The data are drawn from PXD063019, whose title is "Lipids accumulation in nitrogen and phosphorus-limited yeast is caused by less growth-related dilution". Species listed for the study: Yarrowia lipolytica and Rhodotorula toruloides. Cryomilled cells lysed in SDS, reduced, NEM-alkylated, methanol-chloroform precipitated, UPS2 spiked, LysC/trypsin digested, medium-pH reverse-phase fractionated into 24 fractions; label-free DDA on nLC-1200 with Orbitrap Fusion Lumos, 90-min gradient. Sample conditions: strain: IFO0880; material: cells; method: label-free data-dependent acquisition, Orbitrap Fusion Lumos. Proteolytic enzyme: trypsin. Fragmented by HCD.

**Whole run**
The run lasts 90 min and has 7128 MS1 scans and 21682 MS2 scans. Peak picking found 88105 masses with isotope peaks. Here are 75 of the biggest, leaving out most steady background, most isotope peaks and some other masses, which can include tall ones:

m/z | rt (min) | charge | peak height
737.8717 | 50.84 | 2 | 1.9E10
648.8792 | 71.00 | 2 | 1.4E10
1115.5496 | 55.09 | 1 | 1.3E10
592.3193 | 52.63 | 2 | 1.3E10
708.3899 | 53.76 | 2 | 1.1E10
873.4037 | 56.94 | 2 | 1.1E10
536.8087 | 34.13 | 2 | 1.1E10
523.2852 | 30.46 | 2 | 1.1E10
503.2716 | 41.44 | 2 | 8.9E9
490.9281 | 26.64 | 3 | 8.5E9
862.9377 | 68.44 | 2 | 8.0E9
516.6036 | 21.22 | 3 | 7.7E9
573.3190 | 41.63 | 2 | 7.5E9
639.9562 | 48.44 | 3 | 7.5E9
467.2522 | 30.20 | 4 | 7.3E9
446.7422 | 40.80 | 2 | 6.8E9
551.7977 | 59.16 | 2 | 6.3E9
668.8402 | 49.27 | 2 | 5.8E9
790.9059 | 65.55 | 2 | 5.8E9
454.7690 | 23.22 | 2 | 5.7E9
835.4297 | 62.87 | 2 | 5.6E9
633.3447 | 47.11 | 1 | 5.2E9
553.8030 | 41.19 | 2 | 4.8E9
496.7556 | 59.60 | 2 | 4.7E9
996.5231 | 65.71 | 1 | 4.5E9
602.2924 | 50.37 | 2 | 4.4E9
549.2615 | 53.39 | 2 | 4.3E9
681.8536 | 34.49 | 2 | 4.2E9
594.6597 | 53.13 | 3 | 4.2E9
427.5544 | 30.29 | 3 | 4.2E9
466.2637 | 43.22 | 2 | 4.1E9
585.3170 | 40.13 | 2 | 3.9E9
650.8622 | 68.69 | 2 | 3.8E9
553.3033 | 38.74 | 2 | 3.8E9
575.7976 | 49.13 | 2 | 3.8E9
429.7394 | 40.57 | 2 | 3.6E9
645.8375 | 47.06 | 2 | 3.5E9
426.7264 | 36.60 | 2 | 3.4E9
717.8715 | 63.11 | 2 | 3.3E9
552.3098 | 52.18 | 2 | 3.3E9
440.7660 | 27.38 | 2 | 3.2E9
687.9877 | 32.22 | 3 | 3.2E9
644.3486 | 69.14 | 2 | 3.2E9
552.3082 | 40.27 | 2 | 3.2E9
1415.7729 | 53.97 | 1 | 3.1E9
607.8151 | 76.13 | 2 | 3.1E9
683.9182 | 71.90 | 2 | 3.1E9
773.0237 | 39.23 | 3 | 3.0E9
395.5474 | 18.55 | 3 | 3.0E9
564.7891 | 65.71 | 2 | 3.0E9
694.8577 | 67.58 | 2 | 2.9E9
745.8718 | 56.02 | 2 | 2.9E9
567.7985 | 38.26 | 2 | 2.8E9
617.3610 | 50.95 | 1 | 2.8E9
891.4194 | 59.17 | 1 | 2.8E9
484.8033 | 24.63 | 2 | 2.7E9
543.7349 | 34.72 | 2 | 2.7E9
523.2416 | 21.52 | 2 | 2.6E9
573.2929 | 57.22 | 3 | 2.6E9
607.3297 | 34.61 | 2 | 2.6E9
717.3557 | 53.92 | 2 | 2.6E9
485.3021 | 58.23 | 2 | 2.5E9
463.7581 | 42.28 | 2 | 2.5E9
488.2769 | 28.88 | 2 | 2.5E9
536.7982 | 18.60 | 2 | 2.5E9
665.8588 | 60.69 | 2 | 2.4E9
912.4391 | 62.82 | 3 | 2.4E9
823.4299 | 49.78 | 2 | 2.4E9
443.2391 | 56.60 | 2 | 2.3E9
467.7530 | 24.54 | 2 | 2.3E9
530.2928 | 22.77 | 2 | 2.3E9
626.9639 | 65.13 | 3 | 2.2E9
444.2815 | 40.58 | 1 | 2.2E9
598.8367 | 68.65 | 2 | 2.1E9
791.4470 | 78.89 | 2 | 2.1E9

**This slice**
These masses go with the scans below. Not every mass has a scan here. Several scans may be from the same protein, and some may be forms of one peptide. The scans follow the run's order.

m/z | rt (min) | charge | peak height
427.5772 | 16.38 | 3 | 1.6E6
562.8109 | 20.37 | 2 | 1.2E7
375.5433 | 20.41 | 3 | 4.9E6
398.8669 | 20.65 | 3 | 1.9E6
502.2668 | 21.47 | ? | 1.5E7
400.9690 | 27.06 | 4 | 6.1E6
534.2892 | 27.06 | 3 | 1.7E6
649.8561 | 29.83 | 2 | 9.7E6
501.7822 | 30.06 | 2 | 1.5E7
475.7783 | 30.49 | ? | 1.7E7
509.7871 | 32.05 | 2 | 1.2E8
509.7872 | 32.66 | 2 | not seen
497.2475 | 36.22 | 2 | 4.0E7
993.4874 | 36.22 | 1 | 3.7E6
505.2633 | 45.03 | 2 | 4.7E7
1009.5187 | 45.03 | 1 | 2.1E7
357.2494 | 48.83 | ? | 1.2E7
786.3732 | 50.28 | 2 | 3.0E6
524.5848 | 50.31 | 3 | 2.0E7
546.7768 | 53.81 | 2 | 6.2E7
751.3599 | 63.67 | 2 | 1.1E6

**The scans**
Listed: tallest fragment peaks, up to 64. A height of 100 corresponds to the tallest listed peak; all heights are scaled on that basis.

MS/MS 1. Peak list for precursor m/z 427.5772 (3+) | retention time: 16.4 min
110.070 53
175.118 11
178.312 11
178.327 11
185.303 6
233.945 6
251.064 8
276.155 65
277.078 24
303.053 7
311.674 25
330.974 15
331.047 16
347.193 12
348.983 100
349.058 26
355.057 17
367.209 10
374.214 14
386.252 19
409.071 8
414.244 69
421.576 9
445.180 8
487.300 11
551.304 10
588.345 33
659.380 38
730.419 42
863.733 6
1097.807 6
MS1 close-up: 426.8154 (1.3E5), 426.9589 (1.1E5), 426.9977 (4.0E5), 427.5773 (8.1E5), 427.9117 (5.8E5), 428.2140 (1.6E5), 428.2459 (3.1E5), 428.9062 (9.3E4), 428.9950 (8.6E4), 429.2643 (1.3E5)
Marked peaks:
175.118 y1 +R
374.214 y3 +AQ
487.300 y4 +L
588.345 y5 +T
659.380 y6 +A
730.419 y7 +A
414.244 b4
551.304 b5 +H
276.155 b5++
311.674 b6++ +A
347.193 b7++ +A
386.252 a4
421.576 precursor-H2O+++
110.070 Imm-H
Suggested sequence: RSAVHAATLAQR (prob. 99%)
From: BCS1 N terminal-domain containing protein (FGENESH: predicted gene_3.623, A0A0K3CGN4)

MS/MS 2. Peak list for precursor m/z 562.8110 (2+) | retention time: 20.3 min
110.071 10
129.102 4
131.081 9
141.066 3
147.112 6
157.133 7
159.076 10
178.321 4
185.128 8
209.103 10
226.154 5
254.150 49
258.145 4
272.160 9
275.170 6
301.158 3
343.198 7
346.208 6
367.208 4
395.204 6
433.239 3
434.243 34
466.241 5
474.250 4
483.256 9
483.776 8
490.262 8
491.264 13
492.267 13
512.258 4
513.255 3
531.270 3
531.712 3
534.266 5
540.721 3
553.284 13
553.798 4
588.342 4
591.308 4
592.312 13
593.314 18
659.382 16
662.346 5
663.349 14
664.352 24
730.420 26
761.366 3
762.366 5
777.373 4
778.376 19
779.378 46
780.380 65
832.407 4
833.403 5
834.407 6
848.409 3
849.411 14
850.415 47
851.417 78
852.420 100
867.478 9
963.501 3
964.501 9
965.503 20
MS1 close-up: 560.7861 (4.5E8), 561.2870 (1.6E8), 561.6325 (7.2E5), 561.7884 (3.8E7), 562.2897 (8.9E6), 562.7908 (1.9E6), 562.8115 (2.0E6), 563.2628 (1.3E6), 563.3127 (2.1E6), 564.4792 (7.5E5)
Against scan 1, the neutral mass is about 156.10 Da lighter. The peaks in common include that scan's y5, y6 and y7. Shifted by that mass: that scan's b4 to 258.145 (b3 here), b5 to 395.204 (b4 here).
Marked peaks:
588.342 y5
659.382 y6 +A
730.420 y7 +A
867.478 y8 +H
434.243 y8++
483.776 y9++ +V
159.076 b2 +SA
258.145 b3 +V
395.204 b4 +H
466.241 b5 +A
141.066 b2-H2O
131.081 a2
367.208 a4
110.071 Imm-H
Suggested sequence: SAVHAATLAQR (prob. 99%)
From: BCS1 N terminal-domain containing protein (FGENESH: predicted gene_3.623, A0A0K3CGN4)

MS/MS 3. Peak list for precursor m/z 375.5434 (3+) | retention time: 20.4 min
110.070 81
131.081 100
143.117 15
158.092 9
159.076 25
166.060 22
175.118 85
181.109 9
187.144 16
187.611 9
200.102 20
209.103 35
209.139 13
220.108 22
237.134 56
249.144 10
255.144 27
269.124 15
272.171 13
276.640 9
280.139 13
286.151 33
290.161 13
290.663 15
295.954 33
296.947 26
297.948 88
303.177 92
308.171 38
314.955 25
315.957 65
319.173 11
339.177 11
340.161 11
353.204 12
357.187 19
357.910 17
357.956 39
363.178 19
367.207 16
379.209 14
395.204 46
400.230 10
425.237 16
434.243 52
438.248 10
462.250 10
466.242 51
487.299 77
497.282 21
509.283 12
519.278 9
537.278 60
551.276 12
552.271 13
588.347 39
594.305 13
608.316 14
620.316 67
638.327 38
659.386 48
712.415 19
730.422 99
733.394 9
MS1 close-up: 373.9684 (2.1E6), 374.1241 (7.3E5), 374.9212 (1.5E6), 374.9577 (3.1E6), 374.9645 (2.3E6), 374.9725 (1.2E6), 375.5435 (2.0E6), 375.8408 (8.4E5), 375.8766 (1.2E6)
Same neutral mass as scan 2, in a different charge state and at about the same time. Shared peaks include scan 2's b2, b4, b5, y5, y6, y7 and y8++.
Marked peaks:
175.118 y1 +R
303.177 y2 +Q
187.611 y3++ +A
487.299 y4 +L
588.347 y5 +T
659.386 y6 +A
730.422 y7 +A
434.243 y8++ +H
159.076 b2 +SA
395.204 b4 +VH
466.242 b5 +A
537.278 b6 +A
638.327 b7 +T
158.092 y1-NH3
286.151 y2-NH3
357.187 y3-NH3
712.415 y7-H2O
425.237 y8-H2O++
620.316 b7-H2O
733.394 b8-H2O
367.207 b8-H2O++
131.081 a2
438.248 a5
509.283 a6
181.109 int HA-CO
200.102 int AQ
209.103 int HA
209.139 int VH-CO
237.134 int VH
280.139 int HAA
308.171 int AVH
379.209 int AVHA
110.070 Imm-H
Suggested sequence: SAVHAATLAQR (prob. 99%)
From: BCS1 N terminal-domain containing protein (FGENESH: predicted gene_3.623, A0A0K3CGN4)

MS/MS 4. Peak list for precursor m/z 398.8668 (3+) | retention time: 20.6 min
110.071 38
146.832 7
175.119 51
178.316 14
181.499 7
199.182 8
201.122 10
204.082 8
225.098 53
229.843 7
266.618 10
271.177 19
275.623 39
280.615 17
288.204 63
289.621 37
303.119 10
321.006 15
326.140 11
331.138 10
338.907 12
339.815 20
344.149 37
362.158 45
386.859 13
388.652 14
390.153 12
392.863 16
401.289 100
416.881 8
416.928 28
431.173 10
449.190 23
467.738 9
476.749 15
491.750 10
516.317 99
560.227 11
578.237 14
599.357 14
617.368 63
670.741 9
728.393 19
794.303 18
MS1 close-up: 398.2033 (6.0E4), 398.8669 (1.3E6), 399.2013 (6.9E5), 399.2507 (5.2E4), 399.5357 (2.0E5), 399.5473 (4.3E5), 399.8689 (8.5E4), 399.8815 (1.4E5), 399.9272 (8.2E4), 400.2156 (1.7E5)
Marked peaks:
175.119 y1 +R
288.204 y2 +I
401.289 y3 +L
516.317 y4 +D
617.368 y5 +T
225.098 b2 +SH
362.158 b3 +H
449.190 b4 +S
578.237 b5 +E
289.621 b5++
794.303 b7 +TD
271.177 y2-NH3
599.357 y5-H2O
728.393 y6-H2O
476.749 y8-H2O++
344.149 b3-H2O
560.227 b5-H2O
280.615 b5-H2O++
331.138 b6-H2O++
388.652 b7-H2O++
392.863 precursor-H2O+++
110.071 Imm-H
Suggested sequence: SHHSETDLIR (prob. 99%)
From: glycine dehydrogenase (aminomethyl-transferring) (AAT19DRAFT_10205, A0A2T0A010)

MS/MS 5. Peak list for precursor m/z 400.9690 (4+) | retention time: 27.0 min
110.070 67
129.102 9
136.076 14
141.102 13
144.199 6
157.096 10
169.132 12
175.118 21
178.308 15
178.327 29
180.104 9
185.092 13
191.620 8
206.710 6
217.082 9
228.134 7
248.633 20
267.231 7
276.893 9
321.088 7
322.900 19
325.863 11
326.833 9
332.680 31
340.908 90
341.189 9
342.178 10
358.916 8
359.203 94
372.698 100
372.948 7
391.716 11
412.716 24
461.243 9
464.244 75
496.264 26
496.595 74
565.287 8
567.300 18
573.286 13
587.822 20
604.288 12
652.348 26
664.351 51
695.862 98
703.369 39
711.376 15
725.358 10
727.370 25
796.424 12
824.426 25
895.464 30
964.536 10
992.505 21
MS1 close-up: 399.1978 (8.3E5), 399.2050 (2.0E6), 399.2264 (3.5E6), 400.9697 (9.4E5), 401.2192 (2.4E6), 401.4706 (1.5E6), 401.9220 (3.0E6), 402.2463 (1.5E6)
Marked peaks:
175.118 y1 +R
359.203 y3 +PS
180.104 y3++
496.264 y4 +H
248.633 y4++
567.300 y5 +A
664.351 y6 +P
332.680 y6++
587.822 y11++
652.348 y12++ +E
695.862 y13++ +S
464.244 y13+++
496.595 y14+++ +P
372.698 y14++++
341.189 y3-H2O
342.178 y3-NH3
157.096 int PS-CO
185.092 int PS
217.082 int SE
110.070 Imm-H
372.948 y14++++ iso1
Suggested sequence: LPSEARPSVPAHPSR (prob. 99%)
From: Uncharacterized protein (AAT19DRAFT_12533, A0A2T0AGJ7)

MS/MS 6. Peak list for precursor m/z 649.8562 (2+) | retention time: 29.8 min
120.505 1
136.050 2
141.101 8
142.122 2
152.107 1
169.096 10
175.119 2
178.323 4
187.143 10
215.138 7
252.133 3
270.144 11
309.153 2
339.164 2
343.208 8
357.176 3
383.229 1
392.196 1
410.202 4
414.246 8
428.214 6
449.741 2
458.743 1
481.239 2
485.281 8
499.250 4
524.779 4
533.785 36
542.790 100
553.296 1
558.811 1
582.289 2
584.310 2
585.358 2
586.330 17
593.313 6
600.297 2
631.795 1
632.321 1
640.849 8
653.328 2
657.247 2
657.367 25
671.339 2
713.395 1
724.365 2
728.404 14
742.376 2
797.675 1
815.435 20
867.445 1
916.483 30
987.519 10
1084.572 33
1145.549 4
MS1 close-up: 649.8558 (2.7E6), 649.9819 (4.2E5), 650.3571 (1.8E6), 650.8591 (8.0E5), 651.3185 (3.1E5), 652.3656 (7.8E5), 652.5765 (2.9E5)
Marked peaks:
175.119 y1 +R
343.208 y3 +PA
414.246 y4 +A
485.281 y5 +A
586.330 y6 +T
657.367 y7 +A
728.404 y8 +A
815.435 y9 +S
916.483 y10 +T
458.743 y10++
987.519 y11 +A
1084.572 y12 +P
542.790 y12++
593.313 y13++ +T
215.138 b2 +LT
383.229 b4 +PA
449.741 y10-H2O++
533.785 y12-H2O++
584.310 y13-H2O++
553.296 b6-H2O
187.143 a2
640.849 precursor-H2O++
141.101 int PA-CO
169.096 int PA
252.133 int TPA-H2O
270.144 int TPA
357.176 int PATS
428.214 int PATSA
499.250 int PATSAA
Suggested sequence: LTPATSAATAAPAR (prob. 99%)
From: DNA replication checkpoint mediator MRC1 domain-containing protein (FGENESH: predicted gene_6.440, A0A0K3CGE9)

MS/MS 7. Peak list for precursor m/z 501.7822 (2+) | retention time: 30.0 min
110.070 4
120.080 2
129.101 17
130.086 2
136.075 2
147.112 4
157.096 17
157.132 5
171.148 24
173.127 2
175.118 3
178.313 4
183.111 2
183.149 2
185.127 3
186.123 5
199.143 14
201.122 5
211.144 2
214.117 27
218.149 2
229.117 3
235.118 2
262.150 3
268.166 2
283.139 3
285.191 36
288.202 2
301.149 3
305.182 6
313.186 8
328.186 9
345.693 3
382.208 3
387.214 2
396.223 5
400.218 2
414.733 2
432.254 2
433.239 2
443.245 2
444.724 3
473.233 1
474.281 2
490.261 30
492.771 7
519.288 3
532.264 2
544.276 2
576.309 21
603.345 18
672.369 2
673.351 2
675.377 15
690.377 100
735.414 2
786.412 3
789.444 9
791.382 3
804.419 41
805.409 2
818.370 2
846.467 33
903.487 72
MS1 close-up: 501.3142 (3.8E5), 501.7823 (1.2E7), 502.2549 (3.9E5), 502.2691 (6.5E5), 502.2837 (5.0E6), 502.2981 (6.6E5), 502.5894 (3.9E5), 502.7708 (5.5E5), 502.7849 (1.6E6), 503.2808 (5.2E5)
Marked peaks:
175.118 y1 +R
262.150 y2 +S
432.254 y4 +AV
519.288 y5 +S
576.309 y6 +G
675.377 y7 +V
804.419 y8 +E
903.487 y9 +V
199.143 b2 +VV
328.186 b3 +E
786.412 y8-H2O
443.245 y9-H2O++
171.148 a2
Suggested sequence: VVEVGSAVSR (prob. 99%)
From: BY PROTMAP: gi|472585976|gb|EMS23518.1| NADPH:quinone reductase Zn-dependent oxidoreductase [Rhodosporidium toruloides NP11] gi|647395625|emb|CDR37196.1| RHTO0S02e11848g1_1 [Rhodosporidium toruloides] (FGENESH: predicted gene_5.171, A0A0K3CDY3)

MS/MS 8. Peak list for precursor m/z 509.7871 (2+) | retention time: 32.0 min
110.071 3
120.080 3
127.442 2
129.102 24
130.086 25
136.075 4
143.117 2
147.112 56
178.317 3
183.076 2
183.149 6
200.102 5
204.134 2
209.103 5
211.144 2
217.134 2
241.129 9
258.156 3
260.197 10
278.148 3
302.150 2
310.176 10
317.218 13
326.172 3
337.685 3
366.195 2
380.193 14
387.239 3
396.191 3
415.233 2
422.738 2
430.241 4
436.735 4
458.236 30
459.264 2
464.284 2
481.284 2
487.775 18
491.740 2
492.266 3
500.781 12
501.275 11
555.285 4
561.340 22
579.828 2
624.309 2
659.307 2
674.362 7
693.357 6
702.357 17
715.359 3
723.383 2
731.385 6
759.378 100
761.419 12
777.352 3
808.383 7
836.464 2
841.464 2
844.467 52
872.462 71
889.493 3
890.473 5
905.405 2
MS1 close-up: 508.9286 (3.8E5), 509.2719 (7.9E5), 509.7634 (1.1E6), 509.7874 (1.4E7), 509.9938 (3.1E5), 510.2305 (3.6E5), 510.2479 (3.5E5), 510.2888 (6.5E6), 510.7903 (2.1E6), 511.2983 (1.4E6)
Marked peaks:
147.112 y1 +K
260.197 y2 +I
317.218 y3 +G
464.284 y4 +F
561.340 y5 +P
761.419 y7 +AE
459.264 y8++ +R
258.156 b2 +TR
458.236 b4 +AE
555.285 b5 +P
278.148 b5++
702.357 b6 +F
759.378 b7 +G
380.193 b7++
872.462 b8 +I
436.735 b8++
129.102 y1-H2O
130.086 y1-NH3
241.129 b2-NH3
430.241 a4
674.362 a6
731.385 a7
844.467 a8
500.781 precursor-H2O++
501.275 precursor-NH3++
302.150 int PFG
415.233 int PFGI
120.080 Imm-F
Suggested sequence: TRAEPFGIK (prob. 99%)
From: glycine dehydrogenase (aminomethyl-transferring) (AAT19DRAFT_10205, A0A2T0A010)

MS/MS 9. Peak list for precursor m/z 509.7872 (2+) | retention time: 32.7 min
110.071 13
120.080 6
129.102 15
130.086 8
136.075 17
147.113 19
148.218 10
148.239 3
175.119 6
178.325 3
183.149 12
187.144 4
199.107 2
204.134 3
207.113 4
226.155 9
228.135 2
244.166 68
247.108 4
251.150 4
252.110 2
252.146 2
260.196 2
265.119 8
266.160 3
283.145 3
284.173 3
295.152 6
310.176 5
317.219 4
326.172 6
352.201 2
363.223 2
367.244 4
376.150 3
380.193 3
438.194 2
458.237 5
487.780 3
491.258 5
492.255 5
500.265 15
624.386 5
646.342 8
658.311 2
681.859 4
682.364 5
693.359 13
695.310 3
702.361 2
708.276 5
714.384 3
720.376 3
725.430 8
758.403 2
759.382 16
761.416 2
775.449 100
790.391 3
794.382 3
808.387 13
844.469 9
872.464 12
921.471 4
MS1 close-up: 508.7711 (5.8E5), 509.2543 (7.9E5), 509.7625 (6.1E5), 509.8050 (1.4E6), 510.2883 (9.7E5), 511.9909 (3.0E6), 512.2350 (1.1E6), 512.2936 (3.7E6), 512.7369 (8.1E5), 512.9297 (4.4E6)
The same precursor as scan 8. The peaks in common include that scan's b6, b7, b7++, b8, y1, y2, y3 and y7.
Marked peaks:
147.113 y1 +K
260.196 y2 +I
317.219 y3 +G
761.416 y7
458.237 b4
702.361 b6 +PF
759.382 b7 +G
380.193 b7++
872.464 b8 +I
129.102 y1-H2O
130.086 y1-NH3
844.469 a8
120.080 Imm-F
Suggested sequence: TRAEPFGIK (prob. 90%)
From: glycine dehydrogenase (aminomethyl-transferring) (AAT19DRAFT_10205, A0A2T0A010)

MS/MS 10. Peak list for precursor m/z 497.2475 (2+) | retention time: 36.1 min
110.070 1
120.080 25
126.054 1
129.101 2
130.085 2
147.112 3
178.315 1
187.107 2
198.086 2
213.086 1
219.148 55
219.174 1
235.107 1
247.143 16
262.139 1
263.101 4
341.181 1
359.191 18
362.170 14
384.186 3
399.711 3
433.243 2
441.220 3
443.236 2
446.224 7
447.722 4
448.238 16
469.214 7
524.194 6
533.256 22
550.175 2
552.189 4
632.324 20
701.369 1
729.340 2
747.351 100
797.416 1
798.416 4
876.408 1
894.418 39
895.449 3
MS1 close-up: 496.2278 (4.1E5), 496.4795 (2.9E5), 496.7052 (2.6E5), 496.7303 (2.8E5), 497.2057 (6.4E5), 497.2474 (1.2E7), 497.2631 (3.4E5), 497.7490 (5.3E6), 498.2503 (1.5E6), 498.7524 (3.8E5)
Marked peaks:
147.112 y1 +K
262.139 y2 +D
359.191 y3 +P
446.224 y4 +S
533.256 y5 +S
632.324 y6 +V
747.351 y7 +D
894.418 y8 +F
247.143 b2 +VF
362.170 b3 +D
129.101 y1-H2O
130.085 y1-NH3
341.181 y3-H2O
729.340 y7-H2O
876.408 y8-H2O
219.148 a2
187.107 int VS
213.086 int PD
235.107 int FD-CO
263.101 int FD
120.080 Imm-F
Suggested sequence: VFDVSSPDK (prob. 99%)
From: Lactonase, 7-bladed beta-propeller-domain containing protein (FGENESH: predicted gene_5.337, A0A0K3CI89)

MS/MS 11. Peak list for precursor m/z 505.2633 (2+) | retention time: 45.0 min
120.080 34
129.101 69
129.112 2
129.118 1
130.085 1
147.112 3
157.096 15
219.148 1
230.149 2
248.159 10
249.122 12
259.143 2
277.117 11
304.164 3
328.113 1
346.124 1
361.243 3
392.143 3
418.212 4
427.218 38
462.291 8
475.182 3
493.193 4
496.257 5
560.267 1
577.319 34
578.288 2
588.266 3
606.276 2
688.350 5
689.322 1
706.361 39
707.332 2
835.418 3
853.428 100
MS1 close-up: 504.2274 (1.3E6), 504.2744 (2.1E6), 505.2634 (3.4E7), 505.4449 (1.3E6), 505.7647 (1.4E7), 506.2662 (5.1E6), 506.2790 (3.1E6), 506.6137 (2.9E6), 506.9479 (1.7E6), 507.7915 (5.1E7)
Marked peaks:
147.112 y1 +K
248.159 y2 +T
361.243 y3 +I
462.291 y4 +T
577.319 y5 +D
706.361 y6 +E
853.428 y7 +F
427.218 y7++
157.096 b2 +GV
304.164 b3 +F
130.085 y1-NH3
230.149 y2-H2O
688.350 y6-H2O
835.418 y7-H2O
418.212 y7-H2O++
129.101 a2
496.257 precursor-H2O++
249.122 int FE-CO
277.117 int FE
328.113 int EDT-H2O
346.124 int EDT
392.143 int FED
493.193 int FEDT
120.080 Imm-F
Suggested sequence: GVFEDTITK (prob. 99%)
From: glycine dehydrogenase (aminomethyl-transferring) (AAT19DRAFT_10205, A0A2T0A010)

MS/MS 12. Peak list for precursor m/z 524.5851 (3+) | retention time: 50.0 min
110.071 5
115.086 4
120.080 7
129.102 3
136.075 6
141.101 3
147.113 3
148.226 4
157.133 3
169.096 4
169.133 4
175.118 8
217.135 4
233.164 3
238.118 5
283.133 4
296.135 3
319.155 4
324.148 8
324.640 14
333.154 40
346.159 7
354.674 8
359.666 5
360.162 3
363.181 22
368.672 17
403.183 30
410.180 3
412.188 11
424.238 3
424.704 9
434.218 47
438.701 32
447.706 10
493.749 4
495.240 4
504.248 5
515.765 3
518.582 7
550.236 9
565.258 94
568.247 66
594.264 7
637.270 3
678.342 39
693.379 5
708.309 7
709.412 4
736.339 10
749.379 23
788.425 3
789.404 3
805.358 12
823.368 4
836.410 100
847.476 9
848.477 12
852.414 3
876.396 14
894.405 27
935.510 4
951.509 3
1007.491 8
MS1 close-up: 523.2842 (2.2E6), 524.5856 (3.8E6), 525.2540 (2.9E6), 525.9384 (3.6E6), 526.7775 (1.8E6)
Marked peaks:
175.118 y1 +R
363.181 y3 +GM
434.218 y4 +A
565.258 y5 +M
283.133 y5++
678.342 y6 +I
749.379 y7 +A
836.410 y8 +S
296.135 b3 +SAH
568.247 b6 +GTN
333.154 b7++ +P
736.339 b8 +A
368.672 b8++
823.368 b9 +S
412.188 b9++
894.405 b10 +A
447.706 b10++
1007.491 b11 +I
504.248 b11++
493.749 y10-H2O++
550.236 b6-H2O
324.148 b7-H2O++
324.640 b7-NH3++
359.666 b8-H2O++
360.162 b8-NH3++
805.358 b9-H2O
403.183 b9-H2O++
876.396 b10-H2O
438.701 b10-H2O++
495.240 b11-H2O++
518.582 precursor-H2O+++
141.101 int PA-CO
169.096 int PA
410.180 int HGTN
110.071 Imm-H
Suggested sequence: SAHGTNPASAIMAGMR (prob. 99%)
From: glycine dehydrogenase (aminomethyl-transferring) (AAT19DRAFT_10205, A0A2T0A010)

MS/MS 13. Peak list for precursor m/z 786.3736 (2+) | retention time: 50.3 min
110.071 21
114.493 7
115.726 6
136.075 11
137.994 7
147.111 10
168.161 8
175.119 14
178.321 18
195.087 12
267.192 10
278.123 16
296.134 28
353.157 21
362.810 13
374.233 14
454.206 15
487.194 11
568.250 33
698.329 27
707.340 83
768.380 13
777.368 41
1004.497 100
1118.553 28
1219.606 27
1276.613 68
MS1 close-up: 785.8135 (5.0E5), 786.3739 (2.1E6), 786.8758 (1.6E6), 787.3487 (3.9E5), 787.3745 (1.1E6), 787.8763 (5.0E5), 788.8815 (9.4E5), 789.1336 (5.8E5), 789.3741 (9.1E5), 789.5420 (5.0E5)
The same neutral mass as scan 12, in a different charge state and at about the same time. Shared peaks include scan 12's b3, b6 and y1.
Marked peaks:
175.119 y1 +R
1004.497 y10
1118.553 y11 +N
1219.606 y12 +T
1276.613 y13 +G
707.340 y14++ +H
296.134 b3 +SAH
353.157 b4 +G
454.206 b5 +T
568.250 b6 +N
698.329 y14-H2O++
278.123 b3-H2O
777.368 precursor-H2O++
195.087 int HG
110.071 Imm-H
Suggested sequence: SAHGTNPASAIMAGMR (prob. 90%)
From: glycine dehydrogenase (aminomethyl-transferring) (AAT19DRAFT_10205, A0A2T0A010)

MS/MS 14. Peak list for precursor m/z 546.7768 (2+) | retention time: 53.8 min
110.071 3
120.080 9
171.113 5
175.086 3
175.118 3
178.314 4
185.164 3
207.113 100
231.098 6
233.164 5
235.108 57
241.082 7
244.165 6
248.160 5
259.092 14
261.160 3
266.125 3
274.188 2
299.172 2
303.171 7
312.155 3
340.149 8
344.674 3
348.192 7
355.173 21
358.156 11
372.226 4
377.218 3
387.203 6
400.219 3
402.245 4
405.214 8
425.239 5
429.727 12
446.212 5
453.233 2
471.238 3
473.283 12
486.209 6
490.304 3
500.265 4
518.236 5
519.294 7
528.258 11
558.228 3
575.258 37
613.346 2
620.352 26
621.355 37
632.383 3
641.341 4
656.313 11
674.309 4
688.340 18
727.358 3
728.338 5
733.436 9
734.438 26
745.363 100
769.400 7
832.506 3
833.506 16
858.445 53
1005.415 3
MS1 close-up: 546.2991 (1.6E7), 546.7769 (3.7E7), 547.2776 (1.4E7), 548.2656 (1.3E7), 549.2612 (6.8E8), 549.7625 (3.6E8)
Marked peaks:
355.173 y3 +HQA
518.236 y4 +Y
575.258 y5 +G
688.340 y6 +L
344.674 y6++
745.363 y7 +G
858.445 y8 +I
429.727 y8++
235.108 b2 +SF
348.192 b3 +I
405.214 b4 +G
558.228 y5-NH3
728.338 y7-NH3
387.203 b4-H2O
207.113 a2
377.218 a4
171.113 int IG
233.164 int FI-CO
261.160 int FI
266.125 int HQ
471.238 int LGYH
486.209 int GYHQ
110.071 Imm-H
120.080 Imm-F
Suggested sequence: SFIGLGYHQA (prob. 99%)
From: glycine dehydrogenase (aminomethyl-transferring) (AAT19DRAFT_10205, A0A2T0A010)

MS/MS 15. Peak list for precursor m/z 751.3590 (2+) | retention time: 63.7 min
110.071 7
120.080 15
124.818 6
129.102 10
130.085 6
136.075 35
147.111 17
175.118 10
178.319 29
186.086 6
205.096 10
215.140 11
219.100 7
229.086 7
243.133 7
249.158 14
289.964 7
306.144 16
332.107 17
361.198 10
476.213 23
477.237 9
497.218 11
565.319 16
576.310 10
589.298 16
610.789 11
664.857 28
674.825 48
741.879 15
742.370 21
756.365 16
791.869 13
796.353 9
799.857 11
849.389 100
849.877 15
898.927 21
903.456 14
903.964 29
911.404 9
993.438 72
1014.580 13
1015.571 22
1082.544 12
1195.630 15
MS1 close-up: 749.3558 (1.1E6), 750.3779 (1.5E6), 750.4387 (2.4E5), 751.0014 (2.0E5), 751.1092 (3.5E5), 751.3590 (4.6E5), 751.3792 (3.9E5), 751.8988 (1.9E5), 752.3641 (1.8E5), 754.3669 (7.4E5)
Marked peaks: none
Suggested sequence: none found

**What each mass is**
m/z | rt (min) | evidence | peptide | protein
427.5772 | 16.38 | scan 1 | RSAVHAATLAQR | BCS1 N terminal-domain containing protein (A0A0K3CGN4)
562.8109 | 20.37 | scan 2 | SAVHAATLAQR | BCS1 N terminal-domain containing protein (A0A0K3CGN4)
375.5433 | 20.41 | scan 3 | SAVHAATLAQR | BCS1 N terminal-domain containing protein (A0A0K3CGN4)
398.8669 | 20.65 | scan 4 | SHHSETDLIR | glycine dehydrogenase (aminomethyl-transferring) (A0A2T0A010)
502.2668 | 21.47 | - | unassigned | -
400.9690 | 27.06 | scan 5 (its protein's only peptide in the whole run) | LPSEARPSVPAHPSR | Uncharacterized protein (A0A2T0AGJ7) (rests on one peptide)
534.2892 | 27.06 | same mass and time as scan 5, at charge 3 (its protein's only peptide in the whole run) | LPSEARPSVPAHPSR | Uncharacterized protein (A0A2T0AGJ7) (rests on one peptide)
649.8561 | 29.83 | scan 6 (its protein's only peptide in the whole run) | LTPATSAATAAPAR | DNA replication checkpoint mediator MRC1 domain-containing protein (A0A0K3CGE9) (rests on one peptide)
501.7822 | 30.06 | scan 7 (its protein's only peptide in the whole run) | VVEVGSAVSR | BY PROTMAP: gi|472585976|gb|EMS23518.1| NADPH:quinone reductase Zn-dependent oxidoreductase [Rhodosporidium toruloides NP11] gi|647395625|emb|CDR37196.1| RHTO0S02e11848g1_1 [Rhodosporidium toruloides] (A0A0K3CDY3) (rests on one peptide)
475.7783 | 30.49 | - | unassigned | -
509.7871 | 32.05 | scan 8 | TRAEPFGIK | glycine dehydrogenase (aminomethyl-transferring) (A0A2T0A010)
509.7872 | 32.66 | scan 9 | TRAEPFGIK | glycine dehydrogenase (aminomethyl-transferring) (A0A2T0A010)
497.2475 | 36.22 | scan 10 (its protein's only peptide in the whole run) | VFDVSSPDK | Lactonase, 7-bladed beta-propeller-domain containing protein (A0A0K3CI89) (rests on one peptide)
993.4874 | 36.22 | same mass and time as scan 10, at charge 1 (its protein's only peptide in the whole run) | VFDVSSPDK | Lactonase, 7-bladed beta-propeller-domain containing protein (A0A0K3CI89) (rests on one peptide)
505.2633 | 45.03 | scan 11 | GVFEDTITK | glycine dehydrogenase (aminomethyl-transferring) (A0A2T0A010)
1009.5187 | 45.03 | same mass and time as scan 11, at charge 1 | GVFEDTITK | glycine dehydrogenase (aminomethyl-transferring) (A0A2T0A010)
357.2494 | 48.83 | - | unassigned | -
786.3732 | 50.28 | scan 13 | SAHGTNPASAIMAGMR | glycine dehydrogenase (aminomethyl-transferring) (A0A2T0A010)
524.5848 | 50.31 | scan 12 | SAHGTNPASAIMAGMR | glycine dehydrogenase (aminomethyl-transferring) (A0A2T0A010)
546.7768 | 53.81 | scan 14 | SFIGLGYHQA | glycine dehydrogenase (aminomethyl-transferring) (A0A2T0A010)
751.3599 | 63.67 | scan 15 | unassigned | -

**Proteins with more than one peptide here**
- Scans 1, 2 and 3: 2 peptides of BCS1 N terminal-domain containing protein (FGENESH: predicted gene_3.623, A0A0K3CGN4). These scans cover residues 84-95 of its 518 residues.
- Scans 4, 8, 9, 11, 12, 13 and 14: 5 peptides of glycine dehydrogenase (aminomethyl-transferring) (AAT19DRAFT_10205, A0A2T0A010). These scans cover residues 139-148, 244-252, 579-588, 701-716 and 756-764 of its 1061 residues.